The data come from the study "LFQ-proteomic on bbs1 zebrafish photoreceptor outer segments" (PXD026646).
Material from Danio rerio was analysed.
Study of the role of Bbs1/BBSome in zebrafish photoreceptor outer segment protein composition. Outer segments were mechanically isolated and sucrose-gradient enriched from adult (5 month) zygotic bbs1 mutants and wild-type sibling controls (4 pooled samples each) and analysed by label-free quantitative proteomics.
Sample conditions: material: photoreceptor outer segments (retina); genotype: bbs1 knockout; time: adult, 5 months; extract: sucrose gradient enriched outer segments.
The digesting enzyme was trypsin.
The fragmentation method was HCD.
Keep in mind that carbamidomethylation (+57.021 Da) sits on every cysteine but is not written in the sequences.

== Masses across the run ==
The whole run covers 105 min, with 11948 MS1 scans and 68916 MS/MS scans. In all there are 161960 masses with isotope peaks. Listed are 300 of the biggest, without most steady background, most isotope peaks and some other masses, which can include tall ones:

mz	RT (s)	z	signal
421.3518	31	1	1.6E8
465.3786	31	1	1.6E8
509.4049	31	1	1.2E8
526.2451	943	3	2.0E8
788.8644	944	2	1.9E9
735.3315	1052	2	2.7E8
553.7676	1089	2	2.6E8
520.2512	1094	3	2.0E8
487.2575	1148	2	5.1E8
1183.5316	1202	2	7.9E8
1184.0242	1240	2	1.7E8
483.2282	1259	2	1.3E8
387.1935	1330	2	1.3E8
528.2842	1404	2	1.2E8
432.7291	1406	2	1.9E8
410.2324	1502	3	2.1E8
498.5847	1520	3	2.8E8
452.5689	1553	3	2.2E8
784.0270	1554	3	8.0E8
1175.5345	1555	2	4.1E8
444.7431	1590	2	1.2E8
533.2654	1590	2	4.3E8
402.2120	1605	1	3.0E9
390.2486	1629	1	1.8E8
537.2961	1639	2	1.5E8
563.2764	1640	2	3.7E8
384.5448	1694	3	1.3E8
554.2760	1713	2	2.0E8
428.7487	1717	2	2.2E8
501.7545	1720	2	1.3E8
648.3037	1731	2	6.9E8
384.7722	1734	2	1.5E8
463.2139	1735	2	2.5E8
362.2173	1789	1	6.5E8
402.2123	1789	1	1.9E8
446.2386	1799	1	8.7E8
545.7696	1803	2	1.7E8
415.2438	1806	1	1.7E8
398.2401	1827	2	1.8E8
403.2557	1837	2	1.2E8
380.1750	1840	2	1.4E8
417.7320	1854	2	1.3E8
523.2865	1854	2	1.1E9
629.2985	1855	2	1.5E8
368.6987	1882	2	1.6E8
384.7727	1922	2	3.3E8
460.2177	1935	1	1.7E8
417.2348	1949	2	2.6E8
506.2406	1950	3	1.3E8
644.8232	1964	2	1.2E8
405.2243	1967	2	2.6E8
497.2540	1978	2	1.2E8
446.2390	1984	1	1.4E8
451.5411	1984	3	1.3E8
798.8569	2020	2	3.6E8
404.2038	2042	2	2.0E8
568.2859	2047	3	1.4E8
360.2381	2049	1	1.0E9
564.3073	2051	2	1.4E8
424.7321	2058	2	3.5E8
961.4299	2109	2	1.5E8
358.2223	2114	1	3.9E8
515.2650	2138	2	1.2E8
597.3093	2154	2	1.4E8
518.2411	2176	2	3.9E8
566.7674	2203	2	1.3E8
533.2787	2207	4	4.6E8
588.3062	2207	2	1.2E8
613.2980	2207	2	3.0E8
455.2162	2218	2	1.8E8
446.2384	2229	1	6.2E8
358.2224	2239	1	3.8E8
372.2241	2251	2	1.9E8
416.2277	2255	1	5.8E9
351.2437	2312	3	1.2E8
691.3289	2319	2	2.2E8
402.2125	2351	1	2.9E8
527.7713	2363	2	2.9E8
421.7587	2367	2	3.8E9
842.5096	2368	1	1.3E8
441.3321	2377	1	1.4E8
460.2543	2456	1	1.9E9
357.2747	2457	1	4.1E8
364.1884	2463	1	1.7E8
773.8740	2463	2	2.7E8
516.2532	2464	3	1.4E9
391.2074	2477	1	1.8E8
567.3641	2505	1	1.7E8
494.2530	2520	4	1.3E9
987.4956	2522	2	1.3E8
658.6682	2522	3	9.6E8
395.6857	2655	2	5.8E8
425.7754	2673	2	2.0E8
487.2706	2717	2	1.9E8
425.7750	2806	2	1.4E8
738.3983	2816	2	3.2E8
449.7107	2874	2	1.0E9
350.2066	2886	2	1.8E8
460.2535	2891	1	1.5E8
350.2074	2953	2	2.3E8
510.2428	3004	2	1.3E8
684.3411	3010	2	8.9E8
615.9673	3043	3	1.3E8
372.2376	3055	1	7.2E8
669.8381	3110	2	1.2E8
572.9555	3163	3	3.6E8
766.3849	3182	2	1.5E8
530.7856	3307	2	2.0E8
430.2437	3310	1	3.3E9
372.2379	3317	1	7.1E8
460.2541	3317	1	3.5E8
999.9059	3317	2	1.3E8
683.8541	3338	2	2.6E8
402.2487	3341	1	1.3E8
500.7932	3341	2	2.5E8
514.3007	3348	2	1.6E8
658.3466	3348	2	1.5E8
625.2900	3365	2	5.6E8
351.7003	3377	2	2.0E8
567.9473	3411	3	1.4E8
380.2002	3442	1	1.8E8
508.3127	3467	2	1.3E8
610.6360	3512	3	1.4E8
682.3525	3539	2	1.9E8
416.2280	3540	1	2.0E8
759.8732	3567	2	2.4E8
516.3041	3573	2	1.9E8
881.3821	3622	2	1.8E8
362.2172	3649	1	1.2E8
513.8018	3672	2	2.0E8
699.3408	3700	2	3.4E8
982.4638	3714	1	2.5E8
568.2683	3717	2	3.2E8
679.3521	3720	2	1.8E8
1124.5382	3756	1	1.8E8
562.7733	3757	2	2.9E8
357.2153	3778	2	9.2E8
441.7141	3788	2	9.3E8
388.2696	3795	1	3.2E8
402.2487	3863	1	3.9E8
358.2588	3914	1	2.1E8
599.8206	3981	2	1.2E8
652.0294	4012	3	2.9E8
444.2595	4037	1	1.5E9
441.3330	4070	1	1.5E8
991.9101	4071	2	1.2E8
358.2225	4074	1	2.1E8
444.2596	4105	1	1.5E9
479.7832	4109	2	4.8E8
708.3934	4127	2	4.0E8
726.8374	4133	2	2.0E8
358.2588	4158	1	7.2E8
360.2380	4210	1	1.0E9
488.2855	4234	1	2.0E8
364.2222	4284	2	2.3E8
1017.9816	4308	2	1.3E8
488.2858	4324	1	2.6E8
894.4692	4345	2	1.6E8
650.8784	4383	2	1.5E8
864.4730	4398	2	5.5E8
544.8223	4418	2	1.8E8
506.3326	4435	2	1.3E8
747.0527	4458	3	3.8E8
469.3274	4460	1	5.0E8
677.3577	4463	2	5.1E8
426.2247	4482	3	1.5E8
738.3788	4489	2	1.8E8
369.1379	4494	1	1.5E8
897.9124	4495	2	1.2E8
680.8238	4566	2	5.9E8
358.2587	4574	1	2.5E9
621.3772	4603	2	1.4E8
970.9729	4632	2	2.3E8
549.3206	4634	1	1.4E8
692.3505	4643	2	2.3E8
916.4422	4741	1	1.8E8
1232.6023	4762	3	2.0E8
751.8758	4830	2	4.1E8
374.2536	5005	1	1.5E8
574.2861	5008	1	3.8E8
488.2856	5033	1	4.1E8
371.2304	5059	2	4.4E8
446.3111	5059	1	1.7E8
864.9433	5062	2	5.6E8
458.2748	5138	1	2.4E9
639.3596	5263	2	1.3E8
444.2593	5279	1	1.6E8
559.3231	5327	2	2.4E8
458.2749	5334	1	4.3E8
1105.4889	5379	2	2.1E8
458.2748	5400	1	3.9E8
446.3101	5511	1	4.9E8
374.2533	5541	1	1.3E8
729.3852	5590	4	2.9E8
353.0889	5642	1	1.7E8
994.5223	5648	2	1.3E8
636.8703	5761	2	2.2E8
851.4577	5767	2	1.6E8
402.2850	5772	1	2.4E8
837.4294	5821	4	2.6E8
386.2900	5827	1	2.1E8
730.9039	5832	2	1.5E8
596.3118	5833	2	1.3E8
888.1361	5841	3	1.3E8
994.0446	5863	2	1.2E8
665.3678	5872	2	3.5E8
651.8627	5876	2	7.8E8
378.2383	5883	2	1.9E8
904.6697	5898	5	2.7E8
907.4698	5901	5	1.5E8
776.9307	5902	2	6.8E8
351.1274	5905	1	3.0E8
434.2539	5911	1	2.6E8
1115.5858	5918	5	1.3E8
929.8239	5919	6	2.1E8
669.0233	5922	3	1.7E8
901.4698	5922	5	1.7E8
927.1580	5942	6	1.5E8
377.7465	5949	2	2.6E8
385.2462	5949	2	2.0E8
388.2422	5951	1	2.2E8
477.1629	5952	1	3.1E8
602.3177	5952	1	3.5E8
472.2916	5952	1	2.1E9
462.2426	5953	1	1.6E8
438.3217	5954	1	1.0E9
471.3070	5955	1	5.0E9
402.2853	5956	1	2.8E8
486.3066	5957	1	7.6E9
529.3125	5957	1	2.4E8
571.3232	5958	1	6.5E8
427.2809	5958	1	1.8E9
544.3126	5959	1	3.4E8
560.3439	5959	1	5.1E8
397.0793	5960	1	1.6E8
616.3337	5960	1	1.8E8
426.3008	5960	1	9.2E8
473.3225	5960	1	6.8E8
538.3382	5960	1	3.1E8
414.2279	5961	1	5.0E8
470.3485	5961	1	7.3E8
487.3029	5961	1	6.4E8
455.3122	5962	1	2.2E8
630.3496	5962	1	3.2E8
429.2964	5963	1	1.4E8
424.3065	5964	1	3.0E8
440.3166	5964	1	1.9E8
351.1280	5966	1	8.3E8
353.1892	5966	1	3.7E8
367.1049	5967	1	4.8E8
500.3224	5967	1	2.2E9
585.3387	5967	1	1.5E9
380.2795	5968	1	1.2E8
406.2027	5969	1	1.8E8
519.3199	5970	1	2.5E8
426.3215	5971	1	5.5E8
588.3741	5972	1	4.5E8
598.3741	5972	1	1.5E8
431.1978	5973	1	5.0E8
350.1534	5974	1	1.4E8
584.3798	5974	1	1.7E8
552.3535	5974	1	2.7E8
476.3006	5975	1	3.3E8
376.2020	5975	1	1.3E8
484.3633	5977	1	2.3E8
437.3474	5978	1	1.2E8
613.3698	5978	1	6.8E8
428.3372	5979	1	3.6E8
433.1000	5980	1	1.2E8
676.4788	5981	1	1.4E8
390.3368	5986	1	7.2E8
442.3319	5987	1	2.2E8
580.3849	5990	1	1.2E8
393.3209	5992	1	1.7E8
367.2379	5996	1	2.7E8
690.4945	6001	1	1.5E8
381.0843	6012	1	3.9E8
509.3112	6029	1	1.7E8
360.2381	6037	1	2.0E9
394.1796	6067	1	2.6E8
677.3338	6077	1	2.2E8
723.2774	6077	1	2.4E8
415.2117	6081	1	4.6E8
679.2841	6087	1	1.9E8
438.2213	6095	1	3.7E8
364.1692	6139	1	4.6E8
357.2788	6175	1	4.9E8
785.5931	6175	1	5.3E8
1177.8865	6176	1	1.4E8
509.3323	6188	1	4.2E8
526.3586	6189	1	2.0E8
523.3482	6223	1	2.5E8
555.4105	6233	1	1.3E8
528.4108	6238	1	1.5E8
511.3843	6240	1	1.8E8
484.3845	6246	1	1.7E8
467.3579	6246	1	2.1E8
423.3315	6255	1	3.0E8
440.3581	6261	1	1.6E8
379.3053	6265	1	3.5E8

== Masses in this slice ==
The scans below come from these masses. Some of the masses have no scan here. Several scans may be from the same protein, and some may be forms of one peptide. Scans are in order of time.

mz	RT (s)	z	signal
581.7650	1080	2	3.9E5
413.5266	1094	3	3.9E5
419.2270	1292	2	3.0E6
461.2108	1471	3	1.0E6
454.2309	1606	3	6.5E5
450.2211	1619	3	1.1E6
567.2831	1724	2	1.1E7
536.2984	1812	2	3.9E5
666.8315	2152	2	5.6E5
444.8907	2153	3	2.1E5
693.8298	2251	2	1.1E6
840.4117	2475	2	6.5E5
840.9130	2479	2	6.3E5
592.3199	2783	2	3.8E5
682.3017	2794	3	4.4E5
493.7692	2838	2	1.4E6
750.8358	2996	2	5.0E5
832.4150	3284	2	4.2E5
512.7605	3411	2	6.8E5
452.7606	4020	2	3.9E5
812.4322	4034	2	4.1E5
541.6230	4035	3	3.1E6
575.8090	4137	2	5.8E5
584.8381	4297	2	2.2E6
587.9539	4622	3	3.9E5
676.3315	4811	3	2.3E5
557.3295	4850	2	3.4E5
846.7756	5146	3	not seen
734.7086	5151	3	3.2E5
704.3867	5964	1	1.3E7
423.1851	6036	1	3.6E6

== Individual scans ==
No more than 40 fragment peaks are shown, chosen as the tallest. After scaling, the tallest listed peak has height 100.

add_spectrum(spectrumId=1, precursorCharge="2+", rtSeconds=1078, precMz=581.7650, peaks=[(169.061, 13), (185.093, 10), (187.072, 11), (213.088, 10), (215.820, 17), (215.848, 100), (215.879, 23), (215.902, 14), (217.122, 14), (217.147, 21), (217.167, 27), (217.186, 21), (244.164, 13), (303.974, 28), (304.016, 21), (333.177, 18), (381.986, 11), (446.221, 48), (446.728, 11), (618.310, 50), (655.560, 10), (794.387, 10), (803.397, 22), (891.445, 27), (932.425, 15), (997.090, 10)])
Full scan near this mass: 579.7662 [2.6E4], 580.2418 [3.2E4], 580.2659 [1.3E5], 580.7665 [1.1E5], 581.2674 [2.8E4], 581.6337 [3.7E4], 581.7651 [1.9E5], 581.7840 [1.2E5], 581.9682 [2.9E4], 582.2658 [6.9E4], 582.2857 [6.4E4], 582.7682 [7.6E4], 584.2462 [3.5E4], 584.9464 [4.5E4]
Peak annotations:
ion	m/z
y3	333.177
y6	618.310
y8	803.397
y9	932.425
b2-H2O	213.088
Call: ETEGQGDLGEK
Conf.: very likely
Source protein: Kinesin light chain (klc1a, A0A8M2B3J0)

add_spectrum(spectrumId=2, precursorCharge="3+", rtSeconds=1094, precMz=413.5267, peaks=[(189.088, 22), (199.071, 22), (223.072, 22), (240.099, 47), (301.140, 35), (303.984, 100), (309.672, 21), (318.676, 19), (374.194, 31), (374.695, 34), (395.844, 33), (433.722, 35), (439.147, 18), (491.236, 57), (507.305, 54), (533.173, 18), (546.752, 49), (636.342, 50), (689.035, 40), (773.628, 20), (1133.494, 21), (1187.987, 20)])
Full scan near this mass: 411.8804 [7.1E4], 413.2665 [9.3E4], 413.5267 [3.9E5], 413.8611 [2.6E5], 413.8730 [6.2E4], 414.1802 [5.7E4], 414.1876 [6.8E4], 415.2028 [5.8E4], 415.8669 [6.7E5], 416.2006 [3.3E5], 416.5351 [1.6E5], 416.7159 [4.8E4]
Peak annotations:
ion	m/z
y4	507.305
y5	636.342
y5^2+	318.676
y7^2+	433.722
y8^2+	491.236
y5-H2O^2+	309.672
y6-H2O^2+	374.194
y9-NH3^2+	546.752
b2-H2O	240.099
Call: EQDTEEGFRK
Conf.: very likely
Source protein: Myg1 exonuclease (myg1, A0A140LG01)

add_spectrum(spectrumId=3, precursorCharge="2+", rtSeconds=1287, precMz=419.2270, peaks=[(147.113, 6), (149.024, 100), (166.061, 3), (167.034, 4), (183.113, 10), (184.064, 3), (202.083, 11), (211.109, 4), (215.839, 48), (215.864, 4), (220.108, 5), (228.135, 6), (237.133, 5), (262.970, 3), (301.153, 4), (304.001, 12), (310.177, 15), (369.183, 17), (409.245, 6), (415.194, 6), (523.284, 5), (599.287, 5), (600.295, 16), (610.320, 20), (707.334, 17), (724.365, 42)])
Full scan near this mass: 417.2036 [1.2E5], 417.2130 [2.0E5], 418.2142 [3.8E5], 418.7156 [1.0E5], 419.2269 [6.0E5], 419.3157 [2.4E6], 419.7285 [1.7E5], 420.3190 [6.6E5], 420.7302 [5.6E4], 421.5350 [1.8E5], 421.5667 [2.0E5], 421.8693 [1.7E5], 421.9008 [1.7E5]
Peak annotations:
ion	m/z
y1	147.113
y2	310.177
y3	409.245
y4	523.284
y5	610.320
y6	724.365
b2	228.135
y6-NH3	707.334
b2-NH3	211.109
int SNV	301.153
int NSNV	415.194
Call: INSNVYK
Conf.: near certain
Source protein: Ubiquinol-cytochrome-c reductase complex assembly factor 2 (uqcc2, Q6PBU7)

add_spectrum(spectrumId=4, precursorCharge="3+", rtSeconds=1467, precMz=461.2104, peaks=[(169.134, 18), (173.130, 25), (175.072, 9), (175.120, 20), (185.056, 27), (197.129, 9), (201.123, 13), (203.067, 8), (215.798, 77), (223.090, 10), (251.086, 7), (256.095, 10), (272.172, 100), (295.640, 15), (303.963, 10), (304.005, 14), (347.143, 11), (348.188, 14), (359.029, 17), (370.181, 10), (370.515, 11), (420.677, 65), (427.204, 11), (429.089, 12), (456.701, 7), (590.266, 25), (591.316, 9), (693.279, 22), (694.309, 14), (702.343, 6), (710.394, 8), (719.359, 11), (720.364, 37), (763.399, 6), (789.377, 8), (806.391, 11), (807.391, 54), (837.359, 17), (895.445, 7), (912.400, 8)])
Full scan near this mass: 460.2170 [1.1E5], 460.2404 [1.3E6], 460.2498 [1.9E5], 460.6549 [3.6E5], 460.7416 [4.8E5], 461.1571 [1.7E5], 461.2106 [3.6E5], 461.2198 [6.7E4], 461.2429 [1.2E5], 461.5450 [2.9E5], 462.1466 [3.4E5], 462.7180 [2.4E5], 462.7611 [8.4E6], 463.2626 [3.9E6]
Peak annotations:
ion	m/z
y1	175.120
y2	272.172
y7	912.400
y7^2+	456.701
y9^3+	370.181
b2	203.067
b2-H2O	185.056
b3-H2O	256.095
a2	175.072
y9^3+ iso1	370.515
Call: DSAPVVECHDPR
Conf.: very likely
Source protein: Propionyl-CoA carboxylase beta chain, mitochondrial (pccb, Q6NWC8)

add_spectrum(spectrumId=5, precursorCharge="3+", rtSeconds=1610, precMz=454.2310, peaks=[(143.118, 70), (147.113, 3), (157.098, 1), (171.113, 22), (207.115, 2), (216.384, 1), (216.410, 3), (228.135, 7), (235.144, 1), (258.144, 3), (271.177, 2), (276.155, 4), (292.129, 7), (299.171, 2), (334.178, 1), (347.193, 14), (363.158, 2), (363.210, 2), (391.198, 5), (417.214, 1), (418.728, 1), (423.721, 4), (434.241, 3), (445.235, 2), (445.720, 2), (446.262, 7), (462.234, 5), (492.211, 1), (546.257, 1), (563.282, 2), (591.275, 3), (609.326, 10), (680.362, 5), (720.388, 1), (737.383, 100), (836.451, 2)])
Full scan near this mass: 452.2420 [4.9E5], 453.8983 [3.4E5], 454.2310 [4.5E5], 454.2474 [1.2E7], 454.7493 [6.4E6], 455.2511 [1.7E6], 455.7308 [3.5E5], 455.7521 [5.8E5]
Peak annotations:
ion	m/z
y1	147.113
y2	276.155
y10^2+	563.282
b8^2+	445.720
y2-H2O	258.144
a2	207.115
Call: FSSKPEDVPPEK as its M+1 isotope
Conf.: toss-up
Other contenders: KAAENNRWNEK as its M+1 isotope - long shot
The fragments do not clearly separate these candidates.
Source protein: Ubiquinol-cytochrome-c reductase complex assembly factor 2 (uqcc2, Q6PBU7), if the peptide is right

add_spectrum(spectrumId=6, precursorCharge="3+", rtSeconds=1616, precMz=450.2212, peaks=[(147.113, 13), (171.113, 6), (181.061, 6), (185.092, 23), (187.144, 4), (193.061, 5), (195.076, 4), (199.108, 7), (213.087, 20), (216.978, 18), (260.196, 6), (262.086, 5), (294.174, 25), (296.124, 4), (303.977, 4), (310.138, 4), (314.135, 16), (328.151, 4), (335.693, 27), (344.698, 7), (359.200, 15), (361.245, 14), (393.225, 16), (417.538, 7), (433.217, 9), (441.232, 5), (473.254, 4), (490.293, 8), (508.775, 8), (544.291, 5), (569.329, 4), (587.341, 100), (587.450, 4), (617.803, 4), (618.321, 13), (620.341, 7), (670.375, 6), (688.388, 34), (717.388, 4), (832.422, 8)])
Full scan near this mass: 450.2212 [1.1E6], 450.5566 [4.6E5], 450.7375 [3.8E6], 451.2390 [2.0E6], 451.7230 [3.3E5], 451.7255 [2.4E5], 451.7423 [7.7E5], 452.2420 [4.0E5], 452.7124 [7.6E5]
Peak annotations:
ion	m/z
y1	147.113
y5	618.321
y6	717.388
y6^2+	359.200
y7	832.422
y8^2+	473.254
y9^2+	508.775
y10^2+	544.291
y11^2+	617.803
b2	262.086
Call: NM(ox)AAIDVADREK
Conf.: near certain
Source protein: CDP-diacylglycerol--inositol 3-phosphatidyltransferase (cdipt, Q6NYP5)

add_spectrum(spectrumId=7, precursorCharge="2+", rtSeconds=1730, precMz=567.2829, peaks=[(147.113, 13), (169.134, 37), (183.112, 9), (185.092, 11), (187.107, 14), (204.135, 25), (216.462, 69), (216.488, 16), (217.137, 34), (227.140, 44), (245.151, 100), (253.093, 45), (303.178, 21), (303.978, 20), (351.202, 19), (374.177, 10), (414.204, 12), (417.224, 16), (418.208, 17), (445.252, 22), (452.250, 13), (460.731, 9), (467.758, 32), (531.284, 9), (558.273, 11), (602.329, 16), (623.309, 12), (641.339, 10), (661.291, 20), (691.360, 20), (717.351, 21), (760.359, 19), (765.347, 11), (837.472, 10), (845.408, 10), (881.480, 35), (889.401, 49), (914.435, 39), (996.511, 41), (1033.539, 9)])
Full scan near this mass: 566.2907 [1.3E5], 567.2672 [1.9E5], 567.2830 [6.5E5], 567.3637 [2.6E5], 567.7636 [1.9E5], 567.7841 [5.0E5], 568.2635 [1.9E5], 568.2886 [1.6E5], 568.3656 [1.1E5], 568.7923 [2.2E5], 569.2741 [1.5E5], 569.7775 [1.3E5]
Peak annotations:
ion	m/z
y1	147.113
y2	204.135
y3	351.202
y4	452.250
y8	881.480
y9	996.511
b2	253.093
y2-NH3	187.107
b7-H2O	765.347
precursor-H2O^2+	558.273
Call: HDLTSQTFGK
Conf.: near certain
Source protein: ATPase H+ transporting accessory protein 1a precursor (atp6ap1a, F1R9A7)

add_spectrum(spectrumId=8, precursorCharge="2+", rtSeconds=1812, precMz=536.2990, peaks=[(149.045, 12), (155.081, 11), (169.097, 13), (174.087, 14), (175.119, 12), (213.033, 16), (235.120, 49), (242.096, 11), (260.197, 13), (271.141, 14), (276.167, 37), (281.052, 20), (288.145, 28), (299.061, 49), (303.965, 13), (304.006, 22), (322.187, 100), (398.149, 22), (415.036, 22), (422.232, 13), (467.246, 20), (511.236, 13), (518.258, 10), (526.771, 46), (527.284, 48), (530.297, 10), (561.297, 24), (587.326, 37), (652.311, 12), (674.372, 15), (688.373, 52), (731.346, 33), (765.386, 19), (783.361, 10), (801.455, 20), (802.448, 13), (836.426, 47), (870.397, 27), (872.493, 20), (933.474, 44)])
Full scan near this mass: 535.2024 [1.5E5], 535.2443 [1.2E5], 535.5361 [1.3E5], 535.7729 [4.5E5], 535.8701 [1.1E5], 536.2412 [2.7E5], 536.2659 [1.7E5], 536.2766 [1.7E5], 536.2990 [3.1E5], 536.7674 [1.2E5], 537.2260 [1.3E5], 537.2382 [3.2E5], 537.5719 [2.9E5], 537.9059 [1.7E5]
Peak annotations:
ion	m/z
y1	175.119
y5	530.297
y6	587.326
y7	688.373
y8	801.455
y9	872.493
b3	271.141
Call: QAALTGGGQLR
Conf.: near certain
Source protein: Propionyl-CoA carboxylase beta chain, mitochondrial (pccb, Q6NWC8)

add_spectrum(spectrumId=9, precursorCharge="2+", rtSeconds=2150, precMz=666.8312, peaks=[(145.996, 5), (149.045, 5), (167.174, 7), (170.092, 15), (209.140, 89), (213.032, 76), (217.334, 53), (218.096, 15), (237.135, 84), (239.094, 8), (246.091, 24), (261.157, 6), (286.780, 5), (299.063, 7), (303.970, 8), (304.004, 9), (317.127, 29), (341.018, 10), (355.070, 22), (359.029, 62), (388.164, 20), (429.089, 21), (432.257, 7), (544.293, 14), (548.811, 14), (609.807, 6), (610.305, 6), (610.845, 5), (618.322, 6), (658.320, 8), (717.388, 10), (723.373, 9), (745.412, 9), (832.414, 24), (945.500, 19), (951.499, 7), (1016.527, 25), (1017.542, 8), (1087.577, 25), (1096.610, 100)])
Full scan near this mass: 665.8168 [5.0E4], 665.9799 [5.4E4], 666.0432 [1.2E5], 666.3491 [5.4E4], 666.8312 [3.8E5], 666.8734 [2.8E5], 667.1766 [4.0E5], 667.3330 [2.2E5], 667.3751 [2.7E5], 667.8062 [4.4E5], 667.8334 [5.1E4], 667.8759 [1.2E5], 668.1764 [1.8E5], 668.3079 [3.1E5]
Compared with scan 6, this peptide measures about 15.99 Da lighter. Recurring here: scan 6's y5, y6, y7 and y10^2+. Moved by the same mass, divided by the ion's charge: that scan's b2 to 246.091, y11^2+ to 609.807.
Peak annotations:
ion	m/z
y3	432.257
y5	618.322
y6	717.388
y7	832.414
y8	945.500
y9	1016.527
y10	1087.577
y10^2+	544.293
y11^2+	609.807
b2	246.091
b3	317.127
b4	388.164
a2	218.096
precursor-NH3^2+	658.320
y11^2+ iso1	610.305
Call: NMAAIDVADREK
Conf.: near certain
Source protein: CDP-diacylglycerol--inositol 3-phosphatidyltransferase (cdipt, Q6NYP5)

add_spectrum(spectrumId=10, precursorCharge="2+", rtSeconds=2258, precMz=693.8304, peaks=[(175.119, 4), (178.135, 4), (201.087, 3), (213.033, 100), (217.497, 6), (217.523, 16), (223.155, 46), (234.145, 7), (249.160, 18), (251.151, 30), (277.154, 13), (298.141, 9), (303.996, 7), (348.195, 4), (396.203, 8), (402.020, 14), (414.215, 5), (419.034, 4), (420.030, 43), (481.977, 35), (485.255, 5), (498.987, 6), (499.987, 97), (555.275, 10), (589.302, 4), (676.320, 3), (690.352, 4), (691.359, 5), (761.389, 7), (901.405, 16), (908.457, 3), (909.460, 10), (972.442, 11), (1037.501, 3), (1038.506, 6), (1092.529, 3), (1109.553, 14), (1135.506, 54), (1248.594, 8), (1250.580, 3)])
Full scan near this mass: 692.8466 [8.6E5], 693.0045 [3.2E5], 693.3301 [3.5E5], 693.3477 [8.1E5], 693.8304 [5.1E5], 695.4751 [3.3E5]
Peak annotations:
ion	m/z
y1	175.119
y7	901.405
y8	972.442
y9	1135.506
y10	1248.594
b2	251.151
b3	414.215
b4	485.255
b3-H2O	396.203
a2	223.155
int IYA	348.195
Call: HIYAPSEYSYR as its M+1 isotope
Conf.: near certain
Source protein: ATPase H+ transporting accessory protein 1a precursor (atp6ap1a, F1R9A7)

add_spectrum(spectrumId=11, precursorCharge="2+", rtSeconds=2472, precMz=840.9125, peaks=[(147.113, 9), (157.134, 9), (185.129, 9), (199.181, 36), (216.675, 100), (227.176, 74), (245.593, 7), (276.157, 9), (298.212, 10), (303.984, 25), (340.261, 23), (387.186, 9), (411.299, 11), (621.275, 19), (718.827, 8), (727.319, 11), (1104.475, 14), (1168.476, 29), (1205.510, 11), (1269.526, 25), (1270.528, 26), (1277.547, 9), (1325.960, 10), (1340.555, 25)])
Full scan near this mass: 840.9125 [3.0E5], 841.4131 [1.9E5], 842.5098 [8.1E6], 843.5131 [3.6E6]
Peak annotations:
ion	m/z
y1	147.113
y2	276.157
y5	621.275
y10	1168.476
y11	1269.526
y12	1340.555
y13^2+	727.319
b2	227.176
b3	340.261
b4	411.299
y3-H2O	387.186
y10-CH4SO	1104.475
y13-NH3^2+	718.827
a2	199.181
int LA-CO	157.134
int LA	185.129
int LLA	298.212
y11 iso1	1270.528
Call: LLLATGSM(ox)QQTDEEK as its M+1 isotope
Conf.: near certain
Source protein: Ubiquinol-cytochrome-c reductase complex assembly factor 2 (uqcc2, Q6PBU7)

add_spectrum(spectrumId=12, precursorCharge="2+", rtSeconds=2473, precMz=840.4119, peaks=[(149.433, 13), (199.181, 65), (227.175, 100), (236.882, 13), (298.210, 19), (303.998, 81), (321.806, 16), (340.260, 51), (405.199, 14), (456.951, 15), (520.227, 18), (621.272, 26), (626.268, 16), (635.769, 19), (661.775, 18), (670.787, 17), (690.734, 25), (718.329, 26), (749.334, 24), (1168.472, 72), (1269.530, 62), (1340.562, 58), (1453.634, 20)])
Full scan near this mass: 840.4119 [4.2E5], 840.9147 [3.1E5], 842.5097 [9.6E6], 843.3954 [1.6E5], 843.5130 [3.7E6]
Peak annotations:
ion	m/z
y3	405.199
y4	520.227
y5	621.272
y6	749.334
y10	1168.472
y11	1269.530
y12	1340.562
y12^2+	670.787
y13	1453.634
b2	227.175
b3	340.260
y11-H2O^2+	626.268
y12-H2O^2+	661.775
y13-H2O^2+	718.329
a2	199.181
int LLA	298.210
Call: LLLATGSM(ox)QQTDEEK
Conf.: near certain
Source protein: Ubiquinol-cytochrome-c reductase complex assembly factor 2 (uqcc2, Q6PBU7)

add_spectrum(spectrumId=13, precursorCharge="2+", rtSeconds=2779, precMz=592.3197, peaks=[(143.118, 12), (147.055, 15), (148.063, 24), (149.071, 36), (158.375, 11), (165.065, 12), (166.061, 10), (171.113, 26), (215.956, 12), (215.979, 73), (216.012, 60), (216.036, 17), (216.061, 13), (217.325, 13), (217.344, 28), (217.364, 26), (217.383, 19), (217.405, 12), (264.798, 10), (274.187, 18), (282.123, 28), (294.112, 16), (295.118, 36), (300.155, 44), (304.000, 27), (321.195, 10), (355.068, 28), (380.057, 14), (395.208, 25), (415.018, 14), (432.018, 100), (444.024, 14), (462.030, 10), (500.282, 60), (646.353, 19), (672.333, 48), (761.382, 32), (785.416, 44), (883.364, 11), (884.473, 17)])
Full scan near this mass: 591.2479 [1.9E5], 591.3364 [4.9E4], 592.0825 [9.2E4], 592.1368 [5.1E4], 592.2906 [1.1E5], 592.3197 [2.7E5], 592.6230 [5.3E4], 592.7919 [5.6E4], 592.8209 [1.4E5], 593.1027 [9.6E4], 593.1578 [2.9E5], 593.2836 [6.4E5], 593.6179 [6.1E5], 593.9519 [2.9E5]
Peak annotations:
ion	m/z
y2	274.187
y4	500.282
y6	672.333
y7	785.416
b2	171.113
b3	300.155
a2	143.118
Call: VAEVLGDPEVR
Conf.: near certain
Source protein: Kinesin light chain (klc1a, A0A8M2B3J0)

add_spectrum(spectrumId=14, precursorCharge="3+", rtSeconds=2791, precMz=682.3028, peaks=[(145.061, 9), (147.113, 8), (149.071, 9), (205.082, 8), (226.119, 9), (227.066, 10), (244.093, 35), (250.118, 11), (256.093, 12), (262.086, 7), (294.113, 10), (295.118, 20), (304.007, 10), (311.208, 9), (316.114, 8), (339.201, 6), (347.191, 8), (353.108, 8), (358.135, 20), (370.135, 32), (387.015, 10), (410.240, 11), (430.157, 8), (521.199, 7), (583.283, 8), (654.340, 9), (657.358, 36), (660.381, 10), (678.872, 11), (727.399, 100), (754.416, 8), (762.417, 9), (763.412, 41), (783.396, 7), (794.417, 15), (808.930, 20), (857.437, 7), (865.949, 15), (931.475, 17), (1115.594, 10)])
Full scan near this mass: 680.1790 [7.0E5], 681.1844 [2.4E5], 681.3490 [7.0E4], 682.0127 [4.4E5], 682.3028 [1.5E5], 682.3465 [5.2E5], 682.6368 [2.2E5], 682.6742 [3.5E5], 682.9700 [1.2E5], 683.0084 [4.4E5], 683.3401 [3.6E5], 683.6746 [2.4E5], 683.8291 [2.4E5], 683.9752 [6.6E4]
Peak annotations:
ion	m/z
y1	147.113
y5	583.283
y7	783.396
a2	262.086
Call: CESVSSSYYAQLSPHSDK
Conf.: toss-up
Source protein: ATPase H+ transporting accessory protein 1a precursor (atp6ap1a, F1R9A7), if the peptide is right

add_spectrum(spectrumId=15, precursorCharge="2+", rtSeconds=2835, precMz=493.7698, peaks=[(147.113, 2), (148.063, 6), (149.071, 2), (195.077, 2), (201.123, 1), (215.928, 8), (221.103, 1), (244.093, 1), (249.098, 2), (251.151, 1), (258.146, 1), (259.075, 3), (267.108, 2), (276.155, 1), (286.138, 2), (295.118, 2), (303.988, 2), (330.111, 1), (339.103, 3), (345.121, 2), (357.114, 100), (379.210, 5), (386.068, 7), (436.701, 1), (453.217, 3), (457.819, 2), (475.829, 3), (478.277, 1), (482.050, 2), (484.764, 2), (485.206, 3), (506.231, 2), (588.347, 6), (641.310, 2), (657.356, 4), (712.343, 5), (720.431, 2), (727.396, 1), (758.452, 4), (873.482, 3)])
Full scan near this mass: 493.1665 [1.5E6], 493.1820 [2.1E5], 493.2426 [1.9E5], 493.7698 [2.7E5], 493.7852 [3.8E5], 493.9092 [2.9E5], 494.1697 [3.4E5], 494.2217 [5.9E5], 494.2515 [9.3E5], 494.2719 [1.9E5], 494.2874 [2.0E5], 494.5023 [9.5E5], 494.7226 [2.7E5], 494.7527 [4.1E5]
Peak annotations:
ion	m/z
y1	147.113
y2	276.155
y6	720.431
b2	267.108
y2-H2O	258.146
b2-H2O	249.098
precursor-H2O^2+	484.764
Call: EHLFALEK
Conf.: very likely
Source protein: Myg1 exonuclease (myg1, A0A140LG01)

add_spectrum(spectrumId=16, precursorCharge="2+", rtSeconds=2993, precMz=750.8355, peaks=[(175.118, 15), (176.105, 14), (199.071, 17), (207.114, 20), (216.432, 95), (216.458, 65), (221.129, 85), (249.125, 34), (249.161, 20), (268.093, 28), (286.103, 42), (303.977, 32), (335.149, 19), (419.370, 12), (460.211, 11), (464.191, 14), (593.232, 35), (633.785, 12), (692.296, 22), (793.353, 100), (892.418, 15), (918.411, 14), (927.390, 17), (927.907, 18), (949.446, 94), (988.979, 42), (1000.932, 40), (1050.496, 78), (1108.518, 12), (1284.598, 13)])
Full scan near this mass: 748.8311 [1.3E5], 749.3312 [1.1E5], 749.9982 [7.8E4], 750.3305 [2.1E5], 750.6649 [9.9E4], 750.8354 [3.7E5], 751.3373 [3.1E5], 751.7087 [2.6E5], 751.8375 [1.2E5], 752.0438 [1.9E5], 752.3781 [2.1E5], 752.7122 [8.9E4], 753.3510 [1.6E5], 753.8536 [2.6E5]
Peak annotations:
ion	m/z
y1	175.118
y2	335.149
y3	464.191
y4	593.232
y5	692.296
y6	793.353
y7	892.418
y8	949.446
y9	1050.496
y11	1284.598
y11-H2O^2+	633.785
b2-H2O	199.071
b3-H2O	286.103
int FT-CO	221.129
int FT	249.125
Call: DTSFTGVTVEECR
Conf.: near certain
Source protein: Ubiquinol-cytochrome-c reductase complex assembly factor 2 (uqcc2, Q6PBU7)

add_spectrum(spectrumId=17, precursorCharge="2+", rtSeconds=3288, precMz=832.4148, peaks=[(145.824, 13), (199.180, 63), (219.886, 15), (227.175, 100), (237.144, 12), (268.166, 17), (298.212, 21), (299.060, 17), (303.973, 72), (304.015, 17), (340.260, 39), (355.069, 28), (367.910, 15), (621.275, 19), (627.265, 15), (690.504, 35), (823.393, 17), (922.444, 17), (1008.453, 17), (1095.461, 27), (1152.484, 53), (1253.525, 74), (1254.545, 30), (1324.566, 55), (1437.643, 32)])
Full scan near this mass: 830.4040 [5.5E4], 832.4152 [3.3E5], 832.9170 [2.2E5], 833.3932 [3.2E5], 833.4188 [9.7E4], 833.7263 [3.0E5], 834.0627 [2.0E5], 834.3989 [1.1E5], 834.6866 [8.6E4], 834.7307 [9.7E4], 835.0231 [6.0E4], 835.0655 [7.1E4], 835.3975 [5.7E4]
Against scan 12, the neutral mass is about 15.99 Da lighter. Recurring here: that scan's b2, b3 and y5. Moved by the same mass: scan 12's y10 to 1152.484, y11 to 1253.525, y12 to 1324.566, y13 to 1437.643.
Peak annotations:
ion	m/z
y5	621.275
y9	1095.461
y10	1152.484
y11	1253.525
y11^2+	627.265
y12	1324.566
y13	1437.643
b2	227.175
b3	340.260
a2	199.180
precursor-H2O^2+	823.393
int LLA	298.212
Call: LLLATGSMQQTDEEK
Conf.: very likely
Source protein: Ubiquinol-cytochrome-c reductase complex assembly factor 2 (uqcc2, Q6PBU7)

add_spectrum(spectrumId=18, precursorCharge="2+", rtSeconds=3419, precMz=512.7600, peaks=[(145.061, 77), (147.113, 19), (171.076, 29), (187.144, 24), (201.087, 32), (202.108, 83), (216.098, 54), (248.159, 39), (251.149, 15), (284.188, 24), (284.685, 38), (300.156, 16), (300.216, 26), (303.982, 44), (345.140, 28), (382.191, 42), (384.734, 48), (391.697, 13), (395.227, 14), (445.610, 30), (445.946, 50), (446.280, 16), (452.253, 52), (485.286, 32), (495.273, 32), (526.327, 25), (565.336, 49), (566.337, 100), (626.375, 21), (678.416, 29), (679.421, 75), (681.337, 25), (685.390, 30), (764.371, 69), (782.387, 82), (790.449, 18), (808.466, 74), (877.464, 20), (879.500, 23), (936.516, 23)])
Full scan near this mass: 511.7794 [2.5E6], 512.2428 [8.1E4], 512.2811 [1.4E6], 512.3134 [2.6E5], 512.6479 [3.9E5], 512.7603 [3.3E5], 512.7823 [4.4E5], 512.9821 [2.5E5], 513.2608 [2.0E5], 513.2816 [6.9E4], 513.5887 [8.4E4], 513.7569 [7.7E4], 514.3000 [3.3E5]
Peak annotations: no assignments
Call: no peptide assigned
Seems to contain ions of: SGAEIIGFTK (2+, m/z 511.78): b2 145.061, y1 147.113, b3 216.098, y2 248.159, b4 345.140, y3 395.227, y4 452.253, y5 565.336, y6 678.416

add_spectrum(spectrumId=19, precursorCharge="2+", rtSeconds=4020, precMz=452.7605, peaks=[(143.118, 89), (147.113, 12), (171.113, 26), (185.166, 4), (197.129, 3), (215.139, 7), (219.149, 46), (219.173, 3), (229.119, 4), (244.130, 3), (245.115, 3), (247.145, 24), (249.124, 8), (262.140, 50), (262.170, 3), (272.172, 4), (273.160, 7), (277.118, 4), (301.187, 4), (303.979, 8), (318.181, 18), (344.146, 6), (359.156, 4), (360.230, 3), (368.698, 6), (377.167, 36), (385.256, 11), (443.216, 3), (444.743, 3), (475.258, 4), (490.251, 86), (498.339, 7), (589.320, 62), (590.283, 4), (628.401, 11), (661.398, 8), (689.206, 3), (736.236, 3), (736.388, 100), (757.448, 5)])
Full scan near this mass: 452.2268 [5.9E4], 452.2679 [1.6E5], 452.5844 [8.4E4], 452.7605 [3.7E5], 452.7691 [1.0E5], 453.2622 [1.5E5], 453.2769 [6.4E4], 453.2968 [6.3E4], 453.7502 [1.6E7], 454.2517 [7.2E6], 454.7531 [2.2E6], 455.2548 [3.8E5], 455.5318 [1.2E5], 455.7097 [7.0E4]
Peak annotations:
ion	m/z
y1	147.113
y3	301.187
y6	628.401
y7	757.448
b2	277.118
a2	249.124
Call: FELTLGPK
Conf.: very likely
Source protein: AP-3 complex subunit mu-2 (ap3m2, Q6IQP9)
Likely also present: GLFVIDDK (2+, m/z 453.75): b2 171.113, y2 262.140, b3 318.181, y3 377.167, y4 490.251, y5 589.320, y6 736.388

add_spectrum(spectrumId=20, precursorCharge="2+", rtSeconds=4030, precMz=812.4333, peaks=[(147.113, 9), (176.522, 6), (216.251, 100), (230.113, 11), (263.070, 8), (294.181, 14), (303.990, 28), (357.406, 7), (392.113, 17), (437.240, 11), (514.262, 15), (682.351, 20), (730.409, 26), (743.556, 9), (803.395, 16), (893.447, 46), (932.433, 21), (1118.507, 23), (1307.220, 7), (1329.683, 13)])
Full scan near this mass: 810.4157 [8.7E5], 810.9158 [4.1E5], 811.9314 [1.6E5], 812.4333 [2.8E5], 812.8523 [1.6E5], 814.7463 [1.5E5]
Peak annotations:
ion	m/z
y1	147.113
y2	294.181
y6	730.409
b4	514.262
b6	682.351
b8	893.447
b12	1329.683
int PPLE	437.240
Call: RDELPAPNPPLEFK as its M+1 isotope
Conf.: very likely
Source protein: ATPase H+ transporting accessory protein 1a precursor (atp6ap1a, F1R9A7)

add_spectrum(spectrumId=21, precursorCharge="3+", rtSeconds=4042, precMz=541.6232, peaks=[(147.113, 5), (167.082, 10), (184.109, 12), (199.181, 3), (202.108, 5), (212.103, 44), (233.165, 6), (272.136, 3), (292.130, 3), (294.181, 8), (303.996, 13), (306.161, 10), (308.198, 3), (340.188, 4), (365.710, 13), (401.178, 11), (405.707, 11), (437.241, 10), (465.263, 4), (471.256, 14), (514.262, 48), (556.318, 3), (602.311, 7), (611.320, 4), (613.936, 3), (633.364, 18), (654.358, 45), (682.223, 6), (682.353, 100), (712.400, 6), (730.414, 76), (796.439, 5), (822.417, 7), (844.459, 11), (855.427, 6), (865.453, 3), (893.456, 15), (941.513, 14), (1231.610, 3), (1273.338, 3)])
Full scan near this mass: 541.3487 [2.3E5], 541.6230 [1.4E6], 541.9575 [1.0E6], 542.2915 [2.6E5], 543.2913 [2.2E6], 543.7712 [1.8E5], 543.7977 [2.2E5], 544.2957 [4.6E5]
Peak annotations:
ion	m/z
y1	147.113
y2	294.181
y5	633.364
y6	730.414
y6^2+	365.710
y7	844.459
y8	941.513
y8^2+	471.256
b2	272.136
b3	401.178
b4	514.262
b5	611.320
b5^2+	306.161
b6	682.353
b8	893.456
y6-H2O	712.400
a6	654.358
a8	865.453
int PN-CO	184.109
int PN	212.103
int PPL	308.198
int ELP	340.188
int PPLE	437.241
Call: RDELPAPNPPLEFK
Conf.: near certain
Source protein: ATPase H+ transporting accessory protein 1a precursor (atp6ap1a, F1R9A7)

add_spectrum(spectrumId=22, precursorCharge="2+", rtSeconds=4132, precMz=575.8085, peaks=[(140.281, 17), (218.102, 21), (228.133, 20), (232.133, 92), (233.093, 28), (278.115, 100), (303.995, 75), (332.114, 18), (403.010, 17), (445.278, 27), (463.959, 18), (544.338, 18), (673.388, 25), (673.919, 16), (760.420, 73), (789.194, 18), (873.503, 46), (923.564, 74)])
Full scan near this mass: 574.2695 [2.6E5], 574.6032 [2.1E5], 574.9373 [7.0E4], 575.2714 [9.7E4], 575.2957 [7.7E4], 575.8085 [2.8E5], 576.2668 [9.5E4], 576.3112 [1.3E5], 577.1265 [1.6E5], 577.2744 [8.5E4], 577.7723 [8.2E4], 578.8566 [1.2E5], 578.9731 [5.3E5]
Peak annotations:
ion	m/z
y4	445.278
y6	673.388
y7	760.420
y8	873.503
b2	278.115
int NL	228.133
Call: YNLSEVLQGK
Conf.: near certain
Source protein: Aspartyl/asparaginyl beta-hydroxylase isoform X1 (asph, A0A8M2BAF4)

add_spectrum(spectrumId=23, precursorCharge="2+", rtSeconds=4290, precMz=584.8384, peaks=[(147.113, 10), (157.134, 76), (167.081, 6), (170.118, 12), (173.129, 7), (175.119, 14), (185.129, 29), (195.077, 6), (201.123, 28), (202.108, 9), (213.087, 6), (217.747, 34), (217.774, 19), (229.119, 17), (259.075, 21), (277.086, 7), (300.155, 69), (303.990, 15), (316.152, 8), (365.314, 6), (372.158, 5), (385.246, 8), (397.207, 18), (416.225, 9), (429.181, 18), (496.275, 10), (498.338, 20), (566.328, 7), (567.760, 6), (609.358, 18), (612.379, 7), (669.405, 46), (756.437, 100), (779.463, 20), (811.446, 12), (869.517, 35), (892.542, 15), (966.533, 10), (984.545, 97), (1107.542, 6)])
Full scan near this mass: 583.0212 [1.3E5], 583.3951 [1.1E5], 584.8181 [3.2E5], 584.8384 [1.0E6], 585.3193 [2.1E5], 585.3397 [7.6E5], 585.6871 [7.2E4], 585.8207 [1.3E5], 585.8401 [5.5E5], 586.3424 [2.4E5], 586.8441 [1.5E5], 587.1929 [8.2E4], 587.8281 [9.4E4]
Peak annotations:
ion	m/z
y1	175.119
y4	498.338
y5	612.379
y6	669.405
y7	756.437
y8	869.517
y9	984.545
b2	185.129
b3	300.155
y9-H2O	966.533
a2	157.134
int LS-CO	173.129
int LS	201.123
int ID	229.119
int DLS	316.152
Call: AIDLSGNPILR
Conf.: near certain
Source protein: CDP-diacylglycerol--inositol 3-phosphatidyltransferase (cdipt, Q6NYP5)
Likely also present: EM(ox)LGILVSYK (2+, m/z 584.82): y1 147.113, b2 277.086, y3 397.207, y4 496.275, y5 609.358, y7 779.463

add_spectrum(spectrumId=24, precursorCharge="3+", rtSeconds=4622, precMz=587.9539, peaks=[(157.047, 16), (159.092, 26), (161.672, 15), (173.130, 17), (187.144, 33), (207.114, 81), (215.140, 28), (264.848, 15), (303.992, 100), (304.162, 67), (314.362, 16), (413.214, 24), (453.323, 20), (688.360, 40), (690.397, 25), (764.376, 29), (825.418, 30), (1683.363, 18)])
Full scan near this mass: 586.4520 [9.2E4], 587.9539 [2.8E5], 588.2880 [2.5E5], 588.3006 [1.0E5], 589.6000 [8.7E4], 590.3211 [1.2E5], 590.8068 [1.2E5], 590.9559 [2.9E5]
Peak annotations:
ion	m/z
y2	304.162
y6	688.360
y7	825.418
y7^2+	413.214
y13^2+	764.376
a2	207.114
Call: AYDM(ox)LDIVHGIVDER
Conf.: very likely
Source protein: Propionyl-CoA carboxylase beta chain, mitochondrial (pccb, Q6NWC8)

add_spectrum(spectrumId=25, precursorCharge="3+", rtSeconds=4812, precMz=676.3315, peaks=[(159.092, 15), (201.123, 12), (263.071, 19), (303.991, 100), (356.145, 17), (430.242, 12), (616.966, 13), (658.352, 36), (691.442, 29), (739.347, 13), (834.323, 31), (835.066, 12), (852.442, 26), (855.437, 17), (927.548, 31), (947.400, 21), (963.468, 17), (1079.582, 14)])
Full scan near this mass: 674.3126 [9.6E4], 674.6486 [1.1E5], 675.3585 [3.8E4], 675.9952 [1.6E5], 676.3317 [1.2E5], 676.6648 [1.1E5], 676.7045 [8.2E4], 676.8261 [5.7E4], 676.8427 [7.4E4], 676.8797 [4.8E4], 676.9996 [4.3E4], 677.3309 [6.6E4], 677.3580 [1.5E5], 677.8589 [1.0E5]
Peak annotations:
ion	m/z
y6	739.347
y7	852.442
y9	1079.582
b6	834.323
b7	947.400
y8-NH3	963.468
Imm-W	159.092
Call: HWFTM(ox)DLVQLEYDGKK as its M+1 isotope
Conf.: very likely
Source protein: ATPase H+ transporting accessory protein 1a precursor (atp6ap1a, F1R9A7)

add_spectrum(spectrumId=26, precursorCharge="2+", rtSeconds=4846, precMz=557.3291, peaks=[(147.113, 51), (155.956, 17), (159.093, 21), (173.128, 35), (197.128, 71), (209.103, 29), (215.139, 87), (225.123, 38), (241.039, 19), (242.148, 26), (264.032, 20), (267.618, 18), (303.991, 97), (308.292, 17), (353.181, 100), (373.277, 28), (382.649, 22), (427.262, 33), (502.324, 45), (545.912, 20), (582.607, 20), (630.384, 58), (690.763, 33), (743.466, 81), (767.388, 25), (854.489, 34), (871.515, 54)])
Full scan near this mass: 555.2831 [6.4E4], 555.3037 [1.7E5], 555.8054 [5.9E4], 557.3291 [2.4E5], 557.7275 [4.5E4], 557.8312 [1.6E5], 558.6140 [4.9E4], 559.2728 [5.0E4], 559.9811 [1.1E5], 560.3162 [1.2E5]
Peak annotations:
ion	m/z
y1	147.113
y3	373.277
y4	502.324
y5	630.384
y6	743.466
y7	871.515
y7-NH3	854.489
y7-H2O^2+	427.262
b2-H2O	225.123
b3-H2O	353.181
a2	215.139
int LQ	242.148
Call: ELQLQELIK
Conf.: near certain
Source protein: Myg1 exonuclease (myg1, A0A140LG01)

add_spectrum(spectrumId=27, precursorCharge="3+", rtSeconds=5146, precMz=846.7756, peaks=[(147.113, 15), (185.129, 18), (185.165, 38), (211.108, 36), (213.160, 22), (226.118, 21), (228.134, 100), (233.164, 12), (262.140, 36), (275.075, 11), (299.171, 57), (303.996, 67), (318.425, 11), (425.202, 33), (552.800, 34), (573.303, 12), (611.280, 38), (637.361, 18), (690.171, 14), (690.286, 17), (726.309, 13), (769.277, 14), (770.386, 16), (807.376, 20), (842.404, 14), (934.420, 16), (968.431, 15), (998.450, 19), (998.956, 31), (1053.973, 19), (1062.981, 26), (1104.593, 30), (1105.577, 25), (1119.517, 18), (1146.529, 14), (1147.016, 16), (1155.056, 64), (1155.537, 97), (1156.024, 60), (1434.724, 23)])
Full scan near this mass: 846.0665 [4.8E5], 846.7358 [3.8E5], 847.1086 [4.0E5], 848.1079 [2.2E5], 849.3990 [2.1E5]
Peak annotations:
ion	m/z
y1	147.113
y2	262.140
y3	425.202
y5	637.361
y9	1104.593
y9^2+	552.800
b2	213.160
b12	1434.724
a2	185.165
Call: VLQQLTHLQEDEPQLEVLYDK
Conf.: very likely
Source protein: Myg1 exonuclease (myg1, A0A140LG01)

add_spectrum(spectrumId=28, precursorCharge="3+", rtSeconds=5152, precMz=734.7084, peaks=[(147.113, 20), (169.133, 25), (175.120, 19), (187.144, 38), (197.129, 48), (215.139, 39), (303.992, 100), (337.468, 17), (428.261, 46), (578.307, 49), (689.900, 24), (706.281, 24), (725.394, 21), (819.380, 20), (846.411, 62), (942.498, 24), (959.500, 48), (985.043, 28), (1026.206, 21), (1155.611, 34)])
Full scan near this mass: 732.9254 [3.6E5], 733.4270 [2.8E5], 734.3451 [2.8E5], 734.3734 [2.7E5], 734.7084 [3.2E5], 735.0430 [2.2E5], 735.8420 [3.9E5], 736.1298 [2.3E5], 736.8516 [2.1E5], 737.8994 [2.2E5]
Peak annotations:
ion	m/z
y1	175.120
y9	846.411
y10	959.500
y12	1155.611
y12^2+	578.307
b6	706.281
b7	819.380
Call: IMDQAM(ox)LVGAPVIGLNDSGGAR as its M+1 isotope
Conf.: toss-up
Other contenders: IM(ox)DQAMLVGAPVIGLNDSGGAR as its M+1 isotope - long shot
The peaks do not settle the modification site.
Source protein: Propionyl-CoA carboxylase beta chain, mitochondrial (pccb, Q6NWC8)

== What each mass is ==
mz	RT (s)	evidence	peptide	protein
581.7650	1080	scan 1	ETEGQGDLGEK	klc1a
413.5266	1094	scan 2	EQDTEEGFRK	myg1
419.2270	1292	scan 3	INSNVYK	uqcc2
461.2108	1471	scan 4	DSAPVVECHDPR	pccb
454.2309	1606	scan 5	FSSKPEDVPPEK as its M+1 isotope (only a guess)	uqcc2, if the peptide is right
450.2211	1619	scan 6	NM(ox)AAIDVADREK	cdipt
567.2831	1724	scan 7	HDLTSQTFGK	atp6ap1a
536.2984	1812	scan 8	QAALTGGGQLR	pccb
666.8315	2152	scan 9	NMAAIDVADREK	cdipt
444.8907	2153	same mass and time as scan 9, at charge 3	NMAAIDVADREK	cdipt
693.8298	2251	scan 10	HIYAPSEYSYR as its M+1 isotope	atp6ap1a
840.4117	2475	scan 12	LLLATGSM(ox)QQTDEEK	uqcc2
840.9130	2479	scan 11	LLLATGSM(ox)QQTDEEK as its M+1 isotope	uqcc2
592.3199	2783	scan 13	VAEVLGDPEVR	klc1a
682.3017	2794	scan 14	CESVSSSYYAQLSPHSDK (uncertain)	atp6ap1a, if the peptide is right
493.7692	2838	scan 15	EHLFALEK	myg1
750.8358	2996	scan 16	DTSFTGVTVEECR	uqcc2
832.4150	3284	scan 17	LLLATGSMQQTDEEK	uqcc2
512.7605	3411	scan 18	unknown	-
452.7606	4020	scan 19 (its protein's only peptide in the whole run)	FELTLGPK	ap3m2 (rests on one peptide)
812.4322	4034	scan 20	RDELPAPNPPLEFK as its M+1 isotope	atp6ap1a
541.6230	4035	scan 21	RDELPAPNPPLEFK	atp6ap1a
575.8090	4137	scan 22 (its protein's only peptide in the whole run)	YNLSEVLQGK	asph (rests on one peptide)
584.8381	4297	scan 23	AIDLSGNPILR	cdipt
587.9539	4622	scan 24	AYDM(ox)LDIVHGIVDER	pccb
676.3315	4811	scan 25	HWFTM(ox)DLVQLEYDGKK as its M+1 isotope	atp6ap1a
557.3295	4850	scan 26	ELQLQELIK	myg1
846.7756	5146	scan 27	VLQQLTHLQEDEPQLEVLYDK	myg1
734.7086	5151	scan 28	IMDQAM(ox)LVGAPVIGLNDSGGAR as its M+1 isotope (site uncertain)	pccb
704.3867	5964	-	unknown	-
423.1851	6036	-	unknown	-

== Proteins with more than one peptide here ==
- Scans 1 and 13: 2 peptides of Kinesin light chain (klc1a, A0A8M2B3J0). These scans cover residues 13-23 and 512-522 of its 647 residues.
- Scans 2, 15, 26 and 27: 4 peptides of Myg1 exonuclease (myg1, A0A140LG01). These scans cover residues 153-173, 219-228 and 283-299 of its 381 residues.
- Scans 3, 11, 12, 16 and 17: 3 peptides of Ubiquinol-cytochrome-c reductase complex assembly factor 2 (uqcc2, Q6PBU7). These scans cover residues 63-69 and 77-104 of its 129 residues. Scan 5 may belong here too.
- Scans 4, 8, 24 and 28: 4 peptides of Propionyl-CoA carboxylase beta chain, mitochondrial (pccb, Q6NWC8). These scans cover residues 60-70, 160-181, 300-311 and 329-343 of its 557 residues.
- Scans 6, 9 and 23: 2 peptides of CDP-diacylglycerol--inositol 3-phosphatidyltransferase (cdipt, Q6NYP5). These scans cover residues 122-132 and 196-207 of its 213 residues.
- Scans 7, 10, 20, 21 and 25: 4 peptides of ATPase H+ transporting accessory protein 1a precursor (atp6ap1a, F1R9A7). These scans cover residues 235-248, 275-284, 332-347 and 355-365 of its 466 residues. Scan 14 may belong here too.